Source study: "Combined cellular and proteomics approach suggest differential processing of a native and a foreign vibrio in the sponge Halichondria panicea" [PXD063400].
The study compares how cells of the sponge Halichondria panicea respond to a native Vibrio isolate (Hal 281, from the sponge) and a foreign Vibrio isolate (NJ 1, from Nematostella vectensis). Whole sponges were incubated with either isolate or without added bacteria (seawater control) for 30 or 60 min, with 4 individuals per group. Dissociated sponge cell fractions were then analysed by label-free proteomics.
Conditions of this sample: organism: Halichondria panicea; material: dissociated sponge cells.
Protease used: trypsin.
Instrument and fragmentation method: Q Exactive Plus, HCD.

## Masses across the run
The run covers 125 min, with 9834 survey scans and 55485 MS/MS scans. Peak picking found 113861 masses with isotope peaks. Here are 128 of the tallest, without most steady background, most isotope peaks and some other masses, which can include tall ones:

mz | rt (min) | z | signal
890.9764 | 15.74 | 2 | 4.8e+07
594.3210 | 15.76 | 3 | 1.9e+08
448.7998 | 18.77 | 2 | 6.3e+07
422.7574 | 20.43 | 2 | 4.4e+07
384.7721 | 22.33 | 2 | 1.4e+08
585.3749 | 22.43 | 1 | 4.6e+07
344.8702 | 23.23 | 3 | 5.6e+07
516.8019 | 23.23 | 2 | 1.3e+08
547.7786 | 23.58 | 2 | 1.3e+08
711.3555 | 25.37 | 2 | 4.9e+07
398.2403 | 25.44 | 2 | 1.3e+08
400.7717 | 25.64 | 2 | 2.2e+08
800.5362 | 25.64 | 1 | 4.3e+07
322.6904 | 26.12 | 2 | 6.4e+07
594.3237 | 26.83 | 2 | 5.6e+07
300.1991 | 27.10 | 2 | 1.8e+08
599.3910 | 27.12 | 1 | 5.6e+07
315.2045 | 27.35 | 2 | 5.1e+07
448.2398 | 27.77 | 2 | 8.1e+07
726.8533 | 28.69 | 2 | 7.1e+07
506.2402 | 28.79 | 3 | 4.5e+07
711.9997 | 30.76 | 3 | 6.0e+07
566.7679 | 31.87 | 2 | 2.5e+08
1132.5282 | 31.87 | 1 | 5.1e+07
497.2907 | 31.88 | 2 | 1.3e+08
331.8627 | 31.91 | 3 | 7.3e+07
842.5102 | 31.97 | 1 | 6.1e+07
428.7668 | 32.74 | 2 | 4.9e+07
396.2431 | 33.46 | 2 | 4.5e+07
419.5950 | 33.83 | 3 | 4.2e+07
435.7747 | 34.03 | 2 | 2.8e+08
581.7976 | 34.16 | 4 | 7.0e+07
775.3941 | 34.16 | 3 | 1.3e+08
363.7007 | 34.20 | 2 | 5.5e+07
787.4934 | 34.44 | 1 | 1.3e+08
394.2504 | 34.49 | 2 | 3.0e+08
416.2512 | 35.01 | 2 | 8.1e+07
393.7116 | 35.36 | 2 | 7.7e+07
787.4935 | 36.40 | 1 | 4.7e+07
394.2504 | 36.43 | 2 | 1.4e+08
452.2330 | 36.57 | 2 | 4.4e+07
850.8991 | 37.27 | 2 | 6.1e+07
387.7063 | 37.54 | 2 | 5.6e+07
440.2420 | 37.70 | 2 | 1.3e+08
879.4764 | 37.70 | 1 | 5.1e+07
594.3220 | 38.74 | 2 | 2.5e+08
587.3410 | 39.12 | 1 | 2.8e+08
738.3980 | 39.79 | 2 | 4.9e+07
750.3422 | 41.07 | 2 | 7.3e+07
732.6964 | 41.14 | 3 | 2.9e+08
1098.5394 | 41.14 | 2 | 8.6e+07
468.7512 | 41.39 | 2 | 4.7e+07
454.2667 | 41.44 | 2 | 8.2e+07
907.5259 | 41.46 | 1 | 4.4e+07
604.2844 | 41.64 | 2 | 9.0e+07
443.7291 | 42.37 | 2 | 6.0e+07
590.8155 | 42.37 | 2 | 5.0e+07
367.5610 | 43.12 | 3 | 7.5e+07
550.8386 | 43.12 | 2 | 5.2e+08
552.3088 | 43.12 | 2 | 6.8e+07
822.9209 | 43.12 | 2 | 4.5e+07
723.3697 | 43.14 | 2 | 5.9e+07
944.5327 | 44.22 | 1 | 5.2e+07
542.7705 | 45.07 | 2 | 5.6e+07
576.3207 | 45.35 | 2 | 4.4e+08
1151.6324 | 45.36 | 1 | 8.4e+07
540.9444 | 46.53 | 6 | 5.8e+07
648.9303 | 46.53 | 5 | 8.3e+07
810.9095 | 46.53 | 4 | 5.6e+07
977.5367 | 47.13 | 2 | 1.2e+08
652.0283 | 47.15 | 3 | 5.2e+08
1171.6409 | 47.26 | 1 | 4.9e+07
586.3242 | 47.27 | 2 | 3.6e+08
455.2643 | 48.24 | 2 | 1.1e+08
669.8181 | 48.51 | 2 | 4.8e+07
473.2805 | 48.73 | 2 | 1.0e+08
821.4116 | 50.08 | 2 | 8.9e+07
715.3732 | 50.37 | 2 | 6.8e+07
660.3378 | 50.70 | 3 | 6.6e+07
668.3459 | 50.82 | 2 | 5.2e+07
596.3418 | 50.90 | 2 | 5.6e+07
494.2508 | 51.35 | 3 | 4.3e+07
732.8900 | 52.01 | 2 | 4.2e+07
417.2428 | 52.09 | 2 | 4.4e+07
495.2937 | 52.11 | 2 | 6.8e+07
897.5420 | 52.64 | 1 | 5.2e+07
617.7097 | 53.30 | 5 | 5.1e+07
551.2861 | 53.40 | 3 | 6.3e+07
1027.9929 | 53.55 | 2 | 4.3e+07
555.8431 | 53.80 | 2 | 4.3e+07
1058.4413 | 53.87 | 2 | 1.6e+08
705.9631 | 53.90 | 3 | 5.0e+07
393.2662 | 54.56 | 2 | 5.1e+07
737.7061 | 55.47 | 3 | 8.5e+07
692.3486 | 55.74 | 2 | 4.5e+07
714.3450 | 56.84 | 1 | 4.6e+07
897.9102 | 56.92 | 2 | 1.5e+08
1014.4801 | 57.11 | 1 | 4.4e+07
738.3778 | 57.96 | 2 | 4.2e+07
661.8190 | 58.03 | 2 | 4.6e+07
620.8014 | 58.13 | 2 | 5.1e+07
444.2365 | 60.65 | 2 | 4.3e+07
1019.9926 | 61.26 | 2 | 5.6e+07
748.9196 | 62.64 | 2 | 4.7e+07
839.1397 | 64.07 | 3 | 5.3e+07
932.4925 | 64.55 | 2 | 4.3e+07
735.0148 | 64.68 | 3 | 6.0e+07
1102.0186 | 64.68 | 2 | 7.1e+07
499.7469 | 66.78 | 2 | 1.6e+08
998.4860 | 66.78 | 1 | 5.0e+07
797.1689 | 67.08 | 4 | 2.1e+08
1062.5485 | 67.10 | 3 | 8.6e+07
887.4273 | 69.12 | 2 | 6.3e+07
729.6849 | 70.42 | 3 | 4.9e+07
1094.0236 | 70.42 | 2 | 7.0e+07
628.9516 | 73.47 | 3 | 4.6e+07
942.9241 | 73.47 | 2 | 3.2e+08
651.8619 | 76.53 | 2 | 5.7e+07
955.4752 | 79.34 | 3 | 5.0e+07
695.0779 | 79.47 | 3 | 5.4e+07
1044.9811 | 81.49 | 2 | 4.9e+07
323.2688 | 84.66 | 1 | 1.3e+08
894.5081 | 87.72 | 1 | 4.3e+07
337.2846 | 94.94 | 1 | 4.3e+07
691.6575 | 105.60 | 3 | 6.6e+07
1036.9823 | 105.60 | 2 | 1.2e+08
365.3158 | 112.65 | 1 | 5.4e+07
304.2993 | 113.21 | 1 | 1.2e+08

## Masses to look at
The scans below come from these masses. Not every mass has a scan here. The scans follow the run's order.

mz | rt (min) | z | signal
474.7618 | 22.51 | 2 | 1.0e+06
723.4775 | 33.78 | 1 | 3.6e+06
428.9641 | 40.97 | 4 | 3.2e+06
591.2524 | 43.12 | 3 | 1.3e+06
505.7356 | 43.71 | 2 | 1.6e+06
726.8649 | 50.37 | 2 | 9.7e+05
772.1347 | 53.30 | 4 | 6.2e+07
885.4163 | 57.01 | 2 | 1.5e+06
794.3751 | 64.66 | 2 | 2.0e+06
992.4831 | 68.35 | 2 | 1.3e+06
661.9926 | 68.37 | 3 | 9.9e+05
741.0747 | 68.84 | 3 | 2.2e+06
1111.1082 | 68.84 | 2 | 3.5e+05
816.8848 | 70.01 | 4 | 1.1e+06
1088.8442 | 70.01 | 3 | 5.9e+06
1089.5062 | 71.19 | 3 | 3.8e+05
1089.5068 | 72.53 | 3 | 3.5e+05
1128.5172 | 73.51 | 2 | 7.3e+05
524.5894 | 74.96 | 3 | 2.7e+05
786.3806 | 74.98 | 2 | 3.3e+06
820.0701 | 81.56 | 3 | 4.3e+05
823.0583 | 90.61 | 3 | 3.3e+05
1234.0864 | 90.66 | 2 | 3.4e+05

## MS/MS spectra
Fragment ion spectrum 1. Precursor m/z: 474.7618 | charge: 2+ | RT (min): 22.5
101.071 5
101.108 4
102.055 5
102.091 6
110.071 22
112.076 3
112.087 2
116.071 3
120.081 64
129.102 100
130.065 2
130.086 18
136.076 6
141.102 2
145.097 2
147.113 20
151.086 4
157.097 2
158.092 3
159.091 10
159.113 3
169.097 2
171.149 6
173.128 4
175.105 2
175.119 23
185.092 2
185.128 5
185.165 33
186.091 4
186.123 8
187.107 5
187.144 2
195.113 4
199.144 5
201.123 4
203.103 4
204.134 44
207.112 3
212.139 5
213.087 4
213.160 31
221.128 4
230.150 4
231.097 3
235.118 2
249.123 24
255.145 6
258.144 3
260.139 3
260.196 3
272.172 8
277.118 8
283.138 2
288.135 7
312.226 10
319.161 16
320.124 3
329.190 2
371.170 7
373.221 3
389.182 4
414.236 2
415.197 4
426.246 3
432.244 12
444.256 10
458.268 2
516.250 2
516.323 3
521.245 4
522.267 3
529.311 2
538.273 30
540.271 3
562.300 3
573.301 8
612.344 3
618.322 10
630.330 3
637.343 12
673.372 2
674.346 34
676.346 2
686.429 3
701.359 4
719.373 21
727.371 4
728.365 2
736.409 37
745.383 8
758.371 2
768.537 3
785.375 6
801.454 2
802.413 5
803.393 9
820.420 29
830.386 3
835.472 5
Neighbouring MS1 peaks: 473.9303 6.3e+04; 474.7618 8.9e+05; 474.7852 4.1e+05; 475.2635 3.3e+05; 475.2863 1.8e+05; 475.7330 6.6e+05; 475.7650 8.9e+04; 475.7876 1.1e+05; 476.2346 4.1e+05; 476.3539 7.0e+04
Match: KTTWLDGK - near certain, 99%
Assignments:
a1	101.11
y1-H2O	129.10
y1-NH3	130.09
y1	147.11
imm W	159.09
y2-H2O	186.12
y2-NH3	187.11
y2	204.13
b2-H2O	212.14
b2	230.15
y3	319.16
internal-TTW-H2O	371.17
internal-TTW	389.18
y4-H2O	414.24
internal-WLD	415.20
y4	432.24
b5-H2O	612.34
y5	618.32
y6-H2O	701.36
y6	719.37
b6-H2O	727.37
b6-NH3	728.37
b6	745.38
b7-NH3	785.38
b7	802.41
y7-NH3	803.39
y7	820.42

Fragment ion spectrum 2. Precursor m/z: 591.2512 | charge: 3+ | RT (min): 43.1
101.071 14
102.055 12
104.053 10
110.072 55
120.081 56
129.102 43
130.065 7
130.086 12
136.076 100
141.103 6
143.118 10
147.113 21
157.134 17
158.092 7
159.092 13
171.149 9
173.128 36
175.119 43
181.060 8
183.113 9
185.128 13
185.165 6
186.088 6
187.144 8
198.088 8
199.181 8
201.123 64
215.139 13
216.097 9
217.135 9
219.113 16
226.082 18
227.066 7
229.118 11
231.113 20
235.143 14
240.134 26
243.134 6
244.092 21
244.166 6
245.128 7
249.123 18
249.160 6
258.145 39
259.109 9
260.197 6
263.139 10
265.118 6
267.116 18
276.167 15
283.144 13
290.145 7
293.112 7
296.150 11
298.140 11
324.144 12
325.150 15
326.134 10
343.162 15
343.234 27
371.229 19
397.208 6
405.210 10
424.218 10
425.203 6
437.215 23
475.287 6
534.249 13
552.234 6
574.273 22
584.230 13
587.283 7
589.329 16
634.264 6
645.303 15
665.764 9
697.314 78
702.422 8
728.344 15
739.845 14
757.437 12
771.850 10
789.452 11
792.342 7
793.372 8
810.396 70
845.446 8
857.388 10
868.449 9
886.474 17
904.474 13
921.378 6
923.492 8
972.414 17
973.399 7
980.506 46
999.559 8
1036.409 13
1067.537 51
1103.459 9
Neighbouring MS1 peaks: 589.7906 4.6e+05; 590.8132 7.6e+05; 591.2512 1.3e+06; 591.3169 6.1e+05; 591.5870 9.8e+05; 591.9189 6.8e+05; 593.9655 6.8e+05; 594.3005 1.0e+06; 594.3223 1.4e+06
Match: QDVVYMDEM[Oxidation]AHFDR - near certain, 99%
Assignments:
a1	101.07
imm E	102.06
imm M	104.05
imm H	110.07
imm F	120.08
imm Y	136.08
y1-NH3	158.09
y1	175.12
a2	216.10
y3²⁺	219.11
b2-H2O	226.08
b2-NH3	227.07
b2	244.09
y2	290.15
b3-H2O	325.15
b3-NH3	326.13
b3	343.16
b4-H2O	424.22
b4-NH3	425.20
y3	437.22
y9-CH4SO²⁺	552.23
y4	574.27
y9²⁺	584.23
b5-H2O	587.28
y5	645.30
y10²⁺	665.76
y6-CH4SO	728.34
y6	792.34
y7-CH4SO	857.39
y7	921.38
y8-CH4SO	972.41
y8	1036.41
y9-CH4SO	1103.46

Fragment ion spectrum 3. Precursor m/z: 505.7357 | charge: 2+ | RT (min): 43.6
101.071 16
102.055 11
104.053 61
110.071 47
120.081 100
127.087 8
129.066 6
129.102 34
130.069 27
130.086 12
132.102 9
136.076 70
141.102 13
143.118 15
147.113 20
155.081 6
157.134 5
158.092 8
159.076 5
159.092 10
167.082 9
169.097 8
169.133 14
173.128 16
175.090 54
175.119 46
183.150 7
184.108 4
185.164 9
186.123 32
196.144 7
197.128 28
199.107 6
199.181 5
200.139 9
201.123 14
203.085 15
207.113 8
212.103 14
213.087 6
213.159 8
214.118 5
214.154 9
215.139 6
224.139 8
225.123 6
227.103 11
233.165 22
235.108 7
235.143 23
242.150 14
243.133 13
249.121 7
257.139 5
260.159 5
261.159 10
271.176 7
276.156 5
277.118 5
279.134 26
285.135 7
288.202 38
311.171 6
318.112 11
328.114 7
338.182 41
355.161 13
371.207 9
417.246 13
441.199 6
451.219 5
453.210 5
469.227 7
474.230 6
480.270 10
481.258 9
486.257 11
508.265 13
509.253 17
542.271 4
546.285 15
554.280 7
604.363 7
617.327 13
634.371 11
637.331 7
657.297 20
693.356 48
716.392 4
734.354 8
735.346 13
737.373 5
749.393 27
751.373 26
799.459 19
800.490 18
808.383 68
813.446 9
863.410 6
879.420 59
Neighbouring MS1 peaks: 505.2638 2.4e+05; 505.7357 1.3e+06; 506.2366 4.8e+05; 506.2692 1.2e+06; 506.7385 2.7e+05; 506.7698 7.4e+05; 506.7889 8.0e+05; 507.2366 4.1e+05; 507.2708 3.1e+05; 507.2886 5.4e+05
Match: MADFEELR - near certain, 99%
Assignments:
imm E	102.06
imm M	104.05
imm F	120.08
y1-NH3	158.09
a2	175.09
y1	175.12
b2	203.09
y2-NH3	271.18
y2	288.20
b3	318.11
y3	417.25
y4	546.29
y5	693.36
y6	808.38
y7	879.42

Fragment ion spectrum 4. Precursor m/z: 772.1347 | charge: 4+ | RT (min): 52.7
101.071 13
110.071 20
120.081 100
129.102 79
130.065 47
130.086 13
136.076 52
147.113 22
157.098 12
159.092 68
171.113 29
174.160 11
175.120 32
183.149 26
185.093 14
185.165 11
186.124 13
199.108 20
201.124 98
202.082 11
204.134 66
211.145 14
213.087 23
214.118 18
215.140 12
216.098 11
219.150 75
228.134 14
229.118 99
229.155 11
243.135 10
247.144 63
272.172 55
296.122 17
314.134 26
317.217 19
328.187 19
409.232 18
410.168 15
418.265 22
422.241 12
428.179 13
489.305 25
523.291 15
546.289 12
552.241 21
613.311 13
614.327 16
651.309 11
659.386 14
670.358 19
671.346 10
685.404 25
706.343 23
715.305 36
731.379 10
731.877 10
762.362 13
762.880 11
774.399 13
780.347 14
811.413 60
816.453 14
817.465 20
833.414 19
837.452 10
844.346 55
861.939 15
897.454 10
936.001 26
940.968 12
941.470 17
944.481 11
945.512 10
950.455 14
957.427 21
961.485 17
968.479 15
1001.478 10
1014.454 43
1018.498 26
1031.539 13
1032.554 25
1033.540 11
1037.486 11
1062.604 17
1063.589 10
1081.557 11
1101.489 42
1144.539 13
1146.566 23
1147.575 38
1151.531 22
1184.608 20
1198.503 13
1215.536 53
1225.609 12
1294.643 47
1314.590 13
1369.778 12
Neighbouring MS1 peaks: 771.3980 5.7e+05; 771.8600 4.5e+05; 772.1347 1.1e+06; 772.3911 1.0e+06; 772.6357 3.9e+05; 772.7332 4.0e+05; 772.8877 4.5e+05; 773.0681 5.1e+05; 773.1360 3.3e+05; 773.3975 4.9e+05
Match: TPPAGVFYQGWSATPIAN[Deamidated]GSLGHDIHHPR at M+1 - very likely, 90%
Assignments:
imm Q	101.07
imm H	110.07
imm F	120.08
imm Y	136.08
imm W	159.09
a2	171.11
y1	175.12
b2	199.11
internal-AGV	228.13
y2	272.17
y3	409.23
internal-PPAGV	422.24
b6	523.29
y4	546.29
y11²⁺	613.31
y5	659.39
b7	670.36
y13²⁺	706.34
y14²⁺	762.88
y6	774.40
y15²⁺	811.41
b8	833.41
y16²⁺	861.94
y17²⁺	897.45
y18²⁺	940.97
y18²⁺+i	941.47
y8-H2O	950.46
b9	961.49
y8	968.48
b10-NH3	1001.48
b10	1018.50
y9	1081.56
y11	1225.61

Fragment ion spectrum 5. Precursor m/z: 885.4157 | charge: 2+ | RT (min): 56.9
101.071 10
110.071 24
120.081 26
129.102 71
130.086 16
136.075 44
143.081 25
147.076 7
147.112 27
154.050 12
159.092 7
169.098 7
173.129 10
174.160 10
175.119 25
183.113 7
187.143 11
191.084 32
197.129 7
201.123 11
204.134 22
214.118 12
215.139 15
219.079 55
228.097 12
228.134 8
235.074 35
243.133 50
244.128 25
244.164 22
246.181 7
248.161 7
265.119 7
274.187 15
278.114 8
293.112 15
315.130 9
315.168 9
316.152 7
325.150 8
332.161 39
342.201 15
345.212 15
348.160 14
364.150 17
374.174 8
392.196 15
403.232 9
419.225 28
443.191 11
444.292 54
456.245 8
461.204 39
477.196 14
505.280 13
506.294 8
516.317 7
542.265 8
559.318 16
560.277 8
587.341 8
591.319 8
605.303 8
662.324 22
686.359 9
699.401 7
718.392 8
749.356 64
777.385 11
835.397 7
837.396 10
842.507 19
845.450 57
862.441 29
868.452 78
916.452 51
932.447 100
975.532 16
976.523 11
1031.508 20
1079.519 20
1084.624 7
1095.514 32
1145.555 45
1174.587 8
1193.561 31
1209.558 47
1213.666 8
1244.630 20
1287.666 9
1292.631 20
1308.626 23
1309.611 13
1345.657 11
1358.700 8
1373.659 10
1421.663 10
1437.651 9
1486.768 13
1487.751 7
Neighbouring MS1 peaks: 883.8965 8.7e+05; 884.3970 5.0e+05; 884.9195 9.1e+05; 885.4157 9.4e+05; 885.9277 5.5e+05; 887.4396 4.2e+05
Match: SMLEVNYPM[Oxidation]EN[Deamidated]GIVR at M+1 - very likely, 90%
Assignments:
imm Y	136.08
y1	175.12
a2	191.08
b2	219.08
y2	274.19
b3	332.16
internal-LEV	342.20
internal-MLE	374.17
b4-H2O	443.19
y4	444.29
internal-LEVN	456.25
b4	461.20
b5-H2O	542.27
y5	559.32
b5	560.28
y7	835.40
y8-CH4SO	868.45
y8	932.45
y9-CH4SO	1031.51
y9	1095.51
y10-CH4SO	1145.56
y10	1209.56
y11-CH4SO	1244.63
y11	1308.63
y12-CH4SO	1373.66
y12	1437.65

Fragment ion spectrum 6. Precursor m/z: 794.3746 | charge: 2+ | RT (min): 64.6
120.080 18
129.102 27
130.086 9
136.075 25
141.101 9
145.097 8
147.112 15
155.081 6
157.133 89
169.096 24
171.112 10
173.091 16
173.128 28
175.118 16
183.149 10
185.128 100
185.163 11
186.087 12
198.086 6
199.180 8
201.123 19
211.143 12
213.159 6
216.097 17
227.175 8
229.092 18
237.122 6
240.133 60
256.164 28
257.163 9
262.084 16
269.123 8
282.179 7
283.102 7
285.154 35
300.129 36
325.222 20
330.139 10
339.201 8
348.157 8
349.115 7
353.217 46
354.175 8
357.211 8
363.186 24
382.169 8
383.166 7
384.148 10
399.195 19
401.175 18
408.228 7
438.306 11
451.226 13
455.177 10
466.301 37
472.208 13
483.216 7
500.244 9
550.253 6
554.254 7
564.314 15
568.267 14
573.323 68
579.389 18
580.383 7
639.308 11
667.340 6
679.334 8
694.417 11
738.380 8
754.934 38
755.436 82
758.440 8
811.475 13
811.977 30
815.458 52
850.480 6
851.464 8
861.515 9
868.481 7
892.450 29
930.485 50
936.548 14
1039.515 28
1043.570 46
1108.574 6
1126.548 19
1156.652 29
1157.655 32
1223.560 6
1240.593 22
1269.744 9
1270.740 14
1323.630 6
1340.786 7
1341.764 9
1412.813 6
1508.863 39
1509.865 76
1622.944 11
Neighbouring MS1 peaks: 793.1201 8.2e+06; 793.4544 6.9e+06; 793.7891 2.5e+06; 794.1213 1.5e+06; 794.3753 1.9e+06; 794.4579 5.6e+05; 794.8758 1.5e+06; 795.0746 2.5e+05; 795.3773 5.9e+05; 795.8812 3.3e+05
Match: SIM[Oxidation]NSFVNDLFER - very likely, 90%
Assignments:
imm F	120.08
a2	173.13
y1	175.12
b2	201.12
b3	348.16
y3	451.23
y4	564.31
y5	679.33
y7	892.45
y8	1039.52
y9	1126.55
y10-NH3	1223.56
y10	1240.59
y11-CH4SO	1323.63

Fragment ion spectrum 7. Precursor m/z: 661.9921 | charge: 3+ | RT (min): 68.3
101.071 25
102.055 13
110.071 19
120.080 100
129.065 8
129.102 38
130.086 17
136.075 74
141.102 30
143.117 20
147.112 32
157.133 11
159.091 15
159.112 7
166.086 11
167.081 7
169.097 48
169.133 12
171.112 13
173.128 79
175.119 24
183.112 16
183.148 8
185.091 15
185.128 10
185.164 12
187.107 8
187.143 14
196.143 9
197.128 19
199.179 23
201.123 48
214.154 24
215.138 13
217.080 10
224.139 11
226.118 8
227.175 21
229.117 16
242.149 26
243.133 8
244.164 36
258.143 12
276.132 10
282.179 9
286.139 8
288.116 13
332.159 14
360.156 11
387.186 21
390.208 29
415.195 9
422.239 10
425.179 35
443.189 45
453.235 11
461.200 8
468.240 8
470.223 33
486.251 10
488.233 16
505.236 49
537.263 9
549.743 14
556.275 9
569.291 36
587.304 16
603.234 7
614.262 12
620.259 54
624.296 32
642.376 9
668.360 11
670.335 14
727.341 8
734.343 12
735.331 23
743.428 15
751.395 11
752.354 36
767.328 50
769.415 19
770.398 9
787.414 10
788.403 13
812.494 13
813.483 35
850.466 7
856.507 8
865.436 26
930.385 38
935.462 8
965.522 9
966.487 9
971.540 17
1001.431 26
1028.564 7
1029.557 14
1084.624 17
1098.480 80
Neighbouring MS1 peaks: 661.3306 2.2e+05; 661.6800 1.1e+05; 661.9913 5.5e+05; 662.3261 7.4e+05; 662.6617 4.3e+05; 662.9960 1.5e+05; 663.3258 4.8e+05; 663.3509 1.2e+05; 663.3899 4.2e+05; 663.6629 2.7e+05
Match: TVTN[Deamidated]AVVTVPAYFN[Deamidated]DSQR - very likely, 95%
Assignments:
imm Q	101.07
imm F	120.08
imm Y	136.08
internal-PA-CO	141.10
internal-AV-CO	143.12
internal-PA	169.10
internal-VP-CO	169.13
internal-AV	171.11
a2	173.13
y1	175.12
b2-H2O	183.11
internal-VP	197.13
b2	201.12
internal-TN[Deamidated]	217.08
internal-N[Deamidated]AV	286.14
internal-TN[Deamidated]A	288.12
internal-PAY	332.16
internal-VTN[Deamidated]A	387.19
y3	390.21
b5-H2O	470.22
b5	488.23
y4	505.24
y9²⁺	549.74
b6-H2O	569.29
b6	587.30
y5-NH3	603.23
y5	620.26
b7-H2O	668.36
y6	767.33
b8-H2O	769.42
b8-NH3	770.40
b8	787.41
y7	930.39
b10-H2O	965.52
y8	1001.43
y9	1098.48

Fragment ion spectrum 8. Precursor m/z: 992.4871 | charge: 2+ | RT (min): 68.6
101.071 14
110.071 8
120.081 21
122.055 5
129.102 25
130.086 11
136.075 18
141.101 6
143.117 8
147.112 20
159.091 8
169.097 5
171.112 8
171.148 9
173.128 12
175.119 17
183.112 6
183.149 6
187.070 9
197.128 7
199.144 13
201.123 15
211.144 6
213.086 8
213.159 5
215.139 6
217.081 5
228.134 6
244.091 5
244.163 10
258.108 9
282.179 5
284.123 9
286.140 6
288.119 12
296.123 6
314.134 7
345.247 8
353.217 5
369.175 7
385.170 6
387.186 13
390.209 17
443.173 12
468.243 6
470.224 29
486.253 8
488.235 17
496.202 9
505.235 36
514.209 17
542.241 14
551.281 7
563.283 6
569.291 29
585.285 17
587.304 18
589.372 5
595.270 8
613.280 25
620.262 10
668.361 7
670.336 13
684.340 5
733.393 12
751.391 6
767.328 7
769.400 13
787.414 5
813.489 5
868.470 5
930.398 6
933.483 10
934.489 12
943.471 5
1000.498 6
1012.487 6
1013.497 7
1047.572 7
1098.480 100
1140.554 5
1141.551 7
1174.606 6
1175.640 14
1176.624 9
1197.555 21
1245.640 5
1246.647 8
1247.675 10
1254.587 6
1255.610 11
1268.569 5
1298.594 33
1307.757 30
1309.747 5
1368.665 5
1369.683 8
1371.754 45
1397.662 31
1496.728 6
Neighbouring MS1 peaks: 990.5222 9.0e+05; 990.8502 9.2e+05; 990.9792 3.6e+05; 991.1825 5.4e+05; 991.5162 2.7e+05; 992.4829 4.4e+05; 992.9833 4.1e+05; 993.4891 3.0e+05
Same neutral mass as scan 7, in a different charge state and at about the same time. The peaks in common include that scan's b8, y1, y3, y4, y5, y6, y7 and y9.
Match: TVTN[Deamidated]AVVTVPAYFN[Deamidated]DSQR - near certain, 98%
Assignments:
imm Q	101.07
imm F	120.08
imm Y	136.08
internal-PA-CO	141.10
internal-AV-CO	143.12
internal-PA	169.10
internal-AV	171.11
internal-VV-CO	171.15
a2	173.13
y1	175.12
b2-H2O	183.11
internal-N[Deamidated]A	187.07
internal-VP	197.13
internal-VV	199.14
b2	201.12
internal-TN[Deamidated]	217.08
internal-N[Deamidated]AV	286.14
internal-TN[Deamidated]A	288.12
internal-VTN[Deamidated]A	387.19
y3	390.21
b5-H2O	470.22
b5	488.24
y4	505.24
b6-H2O	569.29
b6	587.30
y5	620.26
b7-H2O	668.36
y6	767.33
b8-H2O	769.40
b8	787.41
b9-H2O	868.47
y7	930.40
y9	1098.48
y10	1197.56
y11	1298.59
y12	1397.66
y13	1496.73

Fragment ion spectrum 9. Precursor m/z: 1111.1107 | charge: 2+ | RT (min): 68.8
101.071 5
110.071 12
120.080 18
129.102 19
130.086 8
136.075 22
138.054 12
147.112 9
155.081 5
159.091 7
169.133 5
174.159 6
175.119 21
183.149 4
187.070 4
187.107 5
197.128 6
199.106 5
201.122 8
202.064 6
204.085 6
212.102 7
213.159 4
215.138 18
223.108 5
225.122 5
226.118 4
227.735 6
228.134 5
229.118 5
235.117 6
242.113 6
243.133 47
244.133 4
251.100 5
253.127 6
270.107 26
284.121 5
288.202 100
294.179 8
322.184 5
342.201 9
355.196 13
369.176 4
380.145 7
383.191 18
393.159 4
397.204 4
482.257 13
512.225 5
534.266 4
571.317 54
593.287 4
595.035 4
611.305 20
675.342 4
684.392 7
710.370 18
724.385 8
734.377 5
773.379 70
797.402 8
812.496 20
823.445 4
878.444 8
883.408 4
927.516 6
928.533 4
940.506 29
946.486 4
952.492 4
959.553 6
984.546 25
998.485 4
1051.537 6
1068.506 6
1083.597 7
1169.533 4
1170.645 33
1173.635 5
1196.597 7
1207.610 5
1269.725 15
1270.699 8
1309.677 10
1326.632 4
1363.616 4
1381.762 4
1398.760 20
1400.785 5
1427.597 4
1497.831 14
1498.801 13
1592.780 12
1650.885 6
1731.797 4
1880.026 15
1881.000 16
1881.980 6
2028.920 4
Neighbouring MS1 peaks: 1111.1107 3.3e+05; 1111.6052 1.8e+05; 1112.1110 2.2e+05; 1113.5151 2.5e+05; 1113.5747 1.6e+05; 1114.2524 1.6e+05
Match: ELVPGDLVEVSVGDKIPADLR - near certain, 99%
Assignments:
internal-PG	155.08
internal-VP-CO	169.13
y1	175.12
internal-AD	187.07
internal-VS	187.11
internal-VP	197.13
internal-DL-CO	201.12
internal-LV	213.16
a2	215.14
b2-H2O	225.12
internal-DL	229.12
b2	243.13
internal-PGD	270.11
internal-PAD	284.12
y2	288.20
b3	342.20
internal-VPGD	369.18
internal-PGDL	383.19
internal-IPAD	397.20
internal-PGDLV	482.26
y5	571.32
b6-H2O	593.29
b6	611.31
y6	684.39
b7	724.39
y7	812.50
b8	823.45
y8	927.52
y18²⁺	940.51
b9	952.49
y9	984.55
y10	1083.60
y11	1170.65
y12	1269.73
y13	1398.76
y14	1497.83
b16	1650.89
y18	1880.03

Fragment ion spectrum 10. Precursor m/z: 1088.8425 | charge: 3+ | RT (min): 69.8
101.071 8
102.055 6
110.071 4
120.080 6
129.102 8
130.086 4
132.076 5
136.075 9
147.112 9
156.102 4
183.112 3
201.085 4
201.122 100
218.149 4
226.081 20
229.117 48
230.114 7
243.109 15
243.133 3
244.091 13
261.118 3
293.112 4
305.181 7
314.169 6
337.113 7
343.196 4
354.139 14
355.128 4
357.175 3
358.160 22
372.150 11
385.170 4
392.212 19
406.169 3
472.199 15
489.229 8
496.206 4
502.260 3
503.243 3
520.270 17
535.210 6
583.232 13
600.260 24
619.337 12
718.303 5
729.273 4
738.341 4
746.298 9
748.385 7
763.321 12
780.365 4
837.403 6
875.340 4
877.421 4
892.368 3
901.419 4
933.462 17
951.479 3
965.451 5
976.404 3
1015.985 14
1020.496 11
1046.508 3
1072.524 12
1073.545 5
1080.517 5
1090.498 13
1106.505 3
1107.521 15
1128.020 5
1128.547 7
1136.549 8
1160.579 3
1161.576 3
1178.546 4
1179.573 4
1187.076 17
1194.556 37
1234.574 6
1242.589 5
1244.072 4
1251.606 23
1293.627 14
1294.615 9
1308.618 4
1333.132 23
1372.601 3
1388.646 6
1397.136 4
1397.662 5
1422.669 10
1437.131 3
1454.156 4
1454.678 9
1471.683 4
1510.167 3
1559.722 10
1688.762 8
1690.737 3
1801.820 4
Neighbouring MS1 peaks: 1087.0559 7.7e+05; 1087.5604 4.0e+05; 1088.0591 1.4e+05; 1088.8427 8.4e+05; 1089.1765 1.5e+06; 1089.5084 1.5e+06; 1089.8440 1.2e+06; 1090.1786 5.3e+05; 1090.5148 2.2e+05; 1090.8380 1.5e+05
Match: DIENQYETQITQIEHEVSSSGQEVQSSAK - near certain, 99%
Assignments:
imm Q	101.07
imm E	102.06
imm H	110.07
y1-H2O	129.10
y1-NH3	130.09
imm Y	136.08
y1	147.11
a2	201.12
y2	218.15
internal-EN-H2O	226.08
b2	229.12
internal-TQ	230.11
internal-NQ	243.11
internal-IE	243.13
internal-EN	244.09
internal-YE	293.11
y3	305.18
internal-TQI	343.20
internal-ENQ-H2O	354.14
internal-IEN	357.18
b3	358.16
internal-ENQ	372.15
y4	392.21
internal-NQY	406.17
b4	472.20
y5-H2O	502.26
y5-NH3	503.24
y5	520.27
internal-ENQY	535.21
b5-NH3	583.23
b5	600.26
y6	619.34
b6-NH3	746.30
y7	748.39
b6	763.32
y15²⁺	780.37
b7-NH3	875.34
b7	892.37
y17²⁺	901.42
y9	933.46
y18²⁺	965.45
y19²⁺	1015.99
y10	1020.50
y20²⁺	1072.52
y11-NH3	1090.50
y11	1107.52
y21²⁺	1136.55
y22-NH3²⁺	1178.55
y22²⁺	1187.08
y12	1194.56
y23-H2O²⁺	1242.59
y23²⁺	1251.61
y13	1293.63
y24²⁺	1333.13
y25-NH3²⁺	1388.65
y25²⁺	1397.14
y14	1422.67
b25²⁺	1437.13
y26²⁺	1454.16
b26-H2O²⁺	1471.68
y27-NH3²⁺	1510.17
y15	1559.72
y16	1688.76

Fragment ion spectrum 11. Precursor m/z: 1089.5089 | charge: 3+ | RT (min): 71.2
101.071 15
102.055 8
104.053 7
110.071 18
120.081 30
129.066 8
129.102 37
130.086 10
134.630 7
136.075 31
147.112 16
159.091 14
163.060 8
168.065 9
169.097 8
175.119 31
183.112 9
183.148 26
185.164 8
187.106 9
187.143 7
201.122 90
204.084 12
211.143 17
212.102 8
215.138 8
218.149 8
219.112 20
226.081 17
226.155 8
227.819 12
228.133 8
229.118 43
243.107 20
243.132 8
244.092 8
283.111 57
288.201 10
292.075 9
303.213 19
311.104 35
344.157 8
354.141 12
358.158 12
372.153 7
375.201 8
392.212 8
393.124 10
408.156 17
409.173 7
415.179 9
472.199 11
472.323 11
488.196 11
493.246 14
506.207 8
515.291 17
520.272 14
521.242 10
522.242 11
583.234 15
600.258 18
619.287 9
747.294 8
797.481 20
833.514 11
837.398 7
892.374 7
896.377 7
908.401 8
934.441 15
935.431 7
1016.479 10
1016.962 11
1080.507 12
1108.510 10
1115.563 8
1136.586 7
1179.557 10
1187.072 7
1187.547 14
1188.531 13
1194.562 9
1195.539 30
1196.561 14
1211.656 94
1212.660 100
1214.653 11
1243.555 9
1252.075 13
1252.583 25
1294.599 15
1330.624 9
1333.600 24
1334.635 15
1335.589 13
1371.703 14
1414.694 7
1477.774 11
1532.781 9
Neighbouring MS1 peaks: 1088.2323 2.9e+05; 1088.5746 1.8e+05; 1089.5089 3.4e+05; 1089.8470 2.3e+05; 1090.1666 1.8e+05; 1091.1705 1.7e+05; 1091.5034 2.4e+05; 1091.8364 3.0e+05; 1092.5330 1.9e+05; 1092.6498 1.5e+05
Match: DIENQYETQITQIEHEVSSSGQ[Deamidated]EVQSSAK at M+1 - very likely, 90%
Assignments:
imm Q	101.07
imm E	102.06
imm H	110.07
y1-H2O	129.10
y1-NH3	130.09
imm Y	136.08
y1	147.11
a2	201.12
y2	218.15
b2	229.12
b3	358.16
y4	392.21
internal-GQ[Deamidated]EV	415.18
b4	472.20
y5	520.27
b5-NH3	583.23
b5	600.26
b7	892.37
y9	934.44
y19²⁺	1016.48
y11	1108.51
y22²⁺	1187.55
y12	1195.54
y23-NH3²⁺	1243.56
y23²⁺	1252.08
y23²⁺+i	1252.58
y13	1294.60
y24²⁺	1333.60
b11	1335.59

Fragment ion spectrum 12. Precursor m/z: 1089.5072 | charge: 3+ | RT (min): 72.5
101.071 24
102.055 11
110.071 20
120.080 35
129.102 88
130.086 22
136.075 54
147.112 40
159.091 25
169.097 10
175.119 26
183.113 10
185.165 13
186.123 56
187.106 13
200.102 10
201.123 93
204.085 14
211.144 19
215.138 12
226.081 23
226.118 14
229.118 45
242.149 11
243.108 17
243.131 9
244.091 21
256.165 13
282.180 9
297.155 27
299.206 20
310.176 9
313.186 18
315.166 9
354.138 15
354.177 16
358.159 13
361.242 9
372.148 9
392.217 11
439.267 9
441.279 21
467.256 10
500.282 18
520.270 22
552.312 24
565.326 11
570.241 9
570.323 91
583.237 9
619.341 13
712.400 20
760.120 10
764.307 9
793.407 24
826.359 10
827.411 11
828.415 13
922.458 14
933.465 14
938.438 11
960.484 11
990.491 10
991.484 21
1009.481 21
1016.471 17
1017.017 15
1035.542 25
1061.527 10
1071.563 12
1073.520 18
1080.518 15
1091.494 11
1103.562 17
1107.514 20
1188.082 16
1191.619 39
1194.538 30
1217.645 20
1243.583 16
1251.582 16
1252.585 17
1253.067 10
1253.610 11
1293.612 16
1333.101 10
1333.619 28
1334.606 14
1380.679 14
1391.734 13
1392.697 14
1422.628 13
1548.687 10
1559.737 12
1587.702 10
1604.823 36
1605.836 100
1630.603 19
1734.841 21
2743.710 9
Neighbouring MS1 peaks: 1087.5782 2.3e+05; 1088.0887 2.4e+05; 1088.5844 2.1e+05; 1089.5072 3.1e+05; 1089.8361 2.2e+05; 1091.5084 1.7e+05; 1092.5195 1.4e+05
Match: DIENQYETQITQ[Deamidated]IEHEVSSSGQEVQSSAK at M+1 - toss-up, 45% or DIEN[Deamidated]QYETQITQ[Deamidated]IEHEVSSSGQEVQSSAK - long shot, 30% or DIENQ[Deamidated]YETQITQ[Deamidated]IEHEVSSSGQEVQSSAK - long shot, 5%
Assignments, taking the likeliest candidate:
imm Q	101.07
imm E	102.06
imm H	110.07
y1-H2O	129.10
y1-NH3	130.09
imm Y	136.08
y1	147.11
a2	201.12
b2	229.12
internal-VQS-H2O	297.16
y6²⁺	310.18
internal-VQS	315.17
internal-ENQ-H2O	354.14
b3	358.16
internal-ENQ	372.15
y4	392.22
y5	520.27
b5-NH3	583.24
y6	619.34
y9	933.47
y19²⁺	1016.47
y11	1107.51
y12	1194.54
y23-NH3²⁺	1243.58
y13	1293.61
y24²⁺	1333.62
y15	1559.74

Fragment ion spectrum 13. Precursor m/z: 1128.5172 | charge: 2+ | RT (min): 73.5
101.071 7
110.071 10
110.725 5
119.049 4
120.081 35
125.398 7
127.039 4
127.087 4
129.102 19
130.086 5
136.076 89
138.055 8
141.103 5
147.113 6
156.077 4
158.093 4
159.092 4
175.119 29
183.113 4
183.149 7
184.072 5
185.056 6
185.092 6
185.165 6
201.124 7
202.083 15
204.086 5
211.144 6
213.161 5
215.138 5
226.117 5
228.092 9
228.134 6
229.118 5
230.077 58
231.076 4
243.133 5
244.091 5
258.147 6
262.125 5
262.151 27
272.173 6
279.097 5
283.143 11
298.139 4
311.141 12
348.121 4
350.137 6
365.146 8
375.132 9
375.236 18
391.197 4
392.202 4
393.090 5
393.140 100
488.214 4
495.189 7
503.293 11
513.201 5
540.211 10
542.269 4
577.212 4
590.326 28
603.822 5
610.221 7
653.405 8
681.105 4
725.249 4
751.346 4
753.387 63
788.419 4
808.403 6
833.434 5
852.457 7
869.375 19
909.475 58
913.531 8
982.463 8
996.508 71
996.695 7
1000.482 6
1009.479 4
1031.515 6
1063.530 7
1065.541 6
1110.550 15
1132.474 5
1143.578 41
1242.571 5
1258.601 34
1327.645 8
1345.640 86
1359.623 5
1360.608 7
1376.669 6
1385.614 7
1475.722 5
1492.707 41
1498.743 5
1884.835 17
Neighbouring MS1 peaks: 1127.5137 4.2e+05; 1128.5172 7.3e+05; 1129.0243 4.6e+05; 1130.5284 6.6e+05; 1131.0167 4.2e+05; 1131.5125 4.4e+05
Match: SQRNDYFSDFSGVYSQISR - near certain, 99%
Assignments:
imm Q	101.07
imm F	120.08
imm Y	136.08
y1-NH3	158.09
y1	175.12
internal-IS-H2O	183.11
internal-IS	201.12
internal-ND-CO	202.08
internal-ND	230.08
y2	262.15
internal-DY	279.10
internal-YF-CO	283.14
internal-YF	311.14
internal-FSD	350.14
y3	375.24
internal-FSGV	391.20
internal-NDY	393.14
y4	503.29
internal-DYFS	513.20
internal-NDYF	540.21
y5	590.33
y6	753.39
y7	852.46
y8	909.48
y9	996.51
y10	1143.58
y11	1258.60
y12	1345.64
y13	1492.71
y16	1884.84

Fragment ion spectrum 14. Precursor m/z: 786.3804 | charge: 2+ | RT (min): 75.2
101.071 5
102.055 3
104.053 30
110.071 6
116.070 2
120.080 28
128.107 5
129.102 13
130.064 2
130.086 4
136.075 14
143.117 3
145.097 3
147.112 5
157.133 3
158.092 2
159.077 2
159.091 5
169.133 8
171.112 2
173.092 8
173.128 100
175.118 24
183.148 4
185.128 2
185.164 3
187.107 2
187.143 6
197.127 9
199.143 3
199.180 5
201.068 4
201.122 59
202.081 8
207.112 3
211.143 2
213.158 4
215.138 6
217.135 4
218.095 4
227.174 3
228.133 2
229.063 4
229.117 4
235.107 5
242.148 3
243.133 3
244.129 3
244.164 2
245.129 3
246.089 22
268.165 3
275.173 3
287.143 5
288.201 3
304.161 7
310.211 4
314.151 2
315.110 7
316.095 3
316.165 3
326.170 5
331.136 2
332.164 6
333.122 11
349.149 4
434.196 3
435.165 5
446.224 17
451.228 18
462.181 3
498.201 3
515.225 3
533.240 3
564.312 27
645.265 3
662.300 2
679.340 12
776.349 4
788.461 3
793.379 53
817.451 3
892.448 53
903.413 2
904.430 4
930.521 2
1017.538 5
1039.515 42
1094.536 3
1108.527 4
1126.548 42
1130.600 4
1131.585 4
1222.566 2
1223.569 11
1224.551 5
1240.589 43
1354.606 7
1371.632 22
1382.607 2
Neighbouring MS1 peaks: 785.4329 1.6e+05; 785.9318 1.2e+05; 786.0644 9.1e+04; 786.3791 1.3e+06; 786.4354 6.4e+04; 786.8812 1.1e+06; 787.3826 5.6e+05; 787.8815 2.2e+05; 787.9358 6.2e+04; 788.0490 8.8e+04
Compared with scan 6, this peptide measures about 15.99 Da lighter. Shared peaks include that scan's y1, y3, y4, y5, y7, y8, y9 and y10. Moved by the same mass: that scan's b3 to 332.16.
Match: SIMNSFVNDLFER - near certain, 99%
Assignments:
imm E	102.06
imm M	104.05
imm F	120.08
y1-NH3	158.09
a2	173.13
y1	175.12
b2	201.12
internal-NS	202.08
internal-SF-CO	207.11
internal-IM-CO	217.14
internal-MN-CO	218.10
internal-DL	229.12
internal-SF	235.11
internal-IM	245.13
internal-MN	246.09
y2	304.16
b3-H2O	314.15
internal-MNS-H2O	315.11
internal-NSF-H2O	331.14
b3	332.16
internal-MNS	333.12
internal-NSF	349.15
y3	451.23
b5-H2O	515.23
b5	533.24
y4	564.31
b6-H2O	662.30
y5	679.34
y6-NH3	776.35
y6	793.38
y7	892.45
y8	1039.52
y9-H2O	1108.53
y9	1126.55
y10-NH3	1223.57
y10	1240.59
y11-NH3	1354.61
y11	1371.63

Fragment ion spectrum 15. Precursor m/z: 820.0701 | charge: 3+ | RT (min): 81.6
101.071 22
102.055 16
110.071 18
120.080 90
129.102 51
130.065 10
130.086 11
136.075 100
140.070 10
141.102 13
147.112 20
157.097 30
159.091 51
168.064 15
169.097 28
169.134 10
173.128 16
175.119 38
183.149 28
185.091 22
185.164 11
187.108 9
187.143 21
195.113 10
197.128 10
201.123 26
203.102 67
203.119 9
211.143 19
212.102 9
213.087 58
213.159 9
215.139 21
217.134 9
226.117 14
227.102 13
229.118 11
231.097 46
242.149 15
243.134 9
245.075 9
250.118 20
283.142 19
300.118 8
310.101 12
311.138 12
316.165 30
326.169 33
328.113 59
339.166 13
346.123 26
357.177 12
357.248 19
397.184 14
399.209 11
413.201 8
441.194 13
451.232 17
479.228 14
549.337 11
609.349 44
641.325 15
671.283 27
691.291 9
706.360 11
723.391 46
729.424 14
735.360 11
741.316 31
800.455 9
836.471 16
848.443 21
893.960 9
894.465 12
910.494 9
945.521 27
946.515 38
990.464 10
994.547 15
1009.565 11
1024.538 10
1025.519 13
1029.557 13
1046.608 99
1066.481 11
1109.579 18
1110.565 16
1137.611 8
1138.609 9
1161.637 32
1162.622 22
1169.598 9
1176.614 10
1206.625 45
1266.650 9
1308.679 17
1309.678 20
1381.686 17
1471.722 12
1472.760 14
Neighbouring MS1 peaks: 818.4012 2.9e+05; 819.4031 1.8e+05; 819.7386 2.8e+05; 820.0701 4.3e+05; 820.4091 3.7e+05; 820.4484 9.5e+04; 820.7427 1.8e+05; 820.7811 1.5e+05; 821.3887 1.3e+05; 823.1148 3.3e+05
Match: not identified

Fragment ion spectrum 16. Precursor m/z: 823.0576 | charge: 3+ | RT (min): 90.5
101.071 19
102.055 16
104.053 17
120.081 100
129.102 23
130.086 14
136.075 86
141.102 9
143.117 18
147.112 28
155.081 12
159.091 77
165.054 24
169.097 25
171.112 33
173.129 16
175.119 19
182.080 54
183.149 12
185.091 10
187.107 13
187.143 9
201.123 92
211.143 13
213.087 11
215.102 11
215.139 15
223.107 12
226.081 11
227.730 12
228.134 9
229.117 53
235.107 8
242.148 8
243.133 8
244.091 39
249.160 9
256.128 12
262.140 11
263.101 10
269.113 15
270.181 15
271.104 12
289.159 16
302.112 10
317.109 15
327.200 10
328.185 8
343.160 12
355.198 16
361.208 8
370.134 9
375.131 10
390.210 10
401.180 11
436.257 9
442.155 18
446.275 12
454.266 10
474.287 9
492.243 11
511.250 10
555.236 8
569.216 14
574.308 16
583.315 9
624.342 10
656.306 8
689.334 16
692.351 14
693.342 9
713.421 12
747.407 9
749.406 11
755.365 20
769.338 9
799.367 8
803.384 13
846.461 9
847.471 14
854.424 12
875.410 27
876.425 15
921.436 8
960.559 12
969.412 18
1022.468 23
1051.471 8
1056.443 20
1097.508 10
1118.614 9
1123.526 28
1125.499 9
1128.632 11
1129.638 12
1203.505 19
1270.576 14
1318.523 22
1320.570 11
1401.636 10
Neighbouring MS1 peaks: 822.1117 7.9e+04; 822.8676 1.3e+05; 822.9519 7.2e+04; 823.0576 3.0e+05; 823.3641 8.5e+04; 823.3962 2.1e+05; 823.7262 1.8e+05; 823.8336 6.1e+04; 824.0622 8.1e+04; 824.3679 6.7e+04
Match: VDWPSAVVEGGSSGSGLLTVAGDGSY - very likely, 90%
Assignments:
imm E	102.06
imm Y	136.08
imm W	159.09
y1	182.08
a2	187.11
b2	215.10
y2	269.11
b3	401.18
y6	569.22
b6	656.31
b7	755.37
y8	769.34
b8	854.42
b11	1097.51

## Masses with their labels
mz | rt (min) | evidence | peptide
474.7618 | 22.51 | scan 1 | KTTWLDGK
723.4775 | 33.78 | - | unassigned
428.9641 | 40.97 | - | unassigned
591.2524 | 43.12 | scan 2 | QDVVYMDEM[Oxidation]AHFDR
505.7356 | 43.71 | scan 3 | MADFEELR
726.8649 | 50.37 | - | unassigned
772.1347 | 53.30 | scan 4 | TPPAGVFYQGWSATPIAN[Deamidated]GSLGHDIHHPR at M+1
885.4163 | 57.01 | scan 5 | SMLEVNYPM[Oxidation]EN[Deamidated]GIVR at M+1
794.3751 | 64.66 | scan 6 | SIM[Oxidation]NSFVNDLFER
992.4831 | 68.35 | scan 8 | TVTN[Deamidated]AVVTVPAYFN[Deamidated]DSQR
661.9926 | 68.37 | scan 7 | TVTN[Deamidated]AVVTVPAYFN[Deamidated]DSQR
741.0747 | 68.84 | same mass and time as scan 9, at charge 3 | ELVPGDLVEVSVGDKIPADLR
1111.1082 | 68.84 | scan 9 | ELVPGDLVEVSVGDKIPADLR
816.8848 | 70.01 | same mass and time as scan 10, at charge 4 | DIENQYETQITQIEHEVSSSGQEVQSSAK
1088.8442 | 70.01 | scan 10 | DIENQYETQITQIEHEVSSSGQEVQSSAK
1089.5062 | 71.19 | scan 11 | DIENQYETQITQIEHEVSSSGQ[Deamidated]EVQSSAK at M+1
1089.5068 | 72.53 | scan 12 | DIENQYETQITQ[Deamidated]IEHEVSSSGQEVQSSAK at M+1 (modification uncertain)
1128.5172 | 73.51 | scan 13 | SQRNDYFSDFSGVYSQISR
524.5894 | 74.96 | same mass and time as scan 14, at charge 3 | SIMNSFVNDLFER
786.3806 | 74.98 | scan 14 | SIMNSFVNDLFER
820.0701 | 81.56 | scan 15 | unassigned
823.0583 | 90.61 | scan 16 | VDWPSAVVEGGSSGSGLLTVAGDGSY
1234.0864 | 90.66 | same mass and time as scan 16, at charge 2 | VDWPSAVVEGGSSGSGLLTVAGDGSY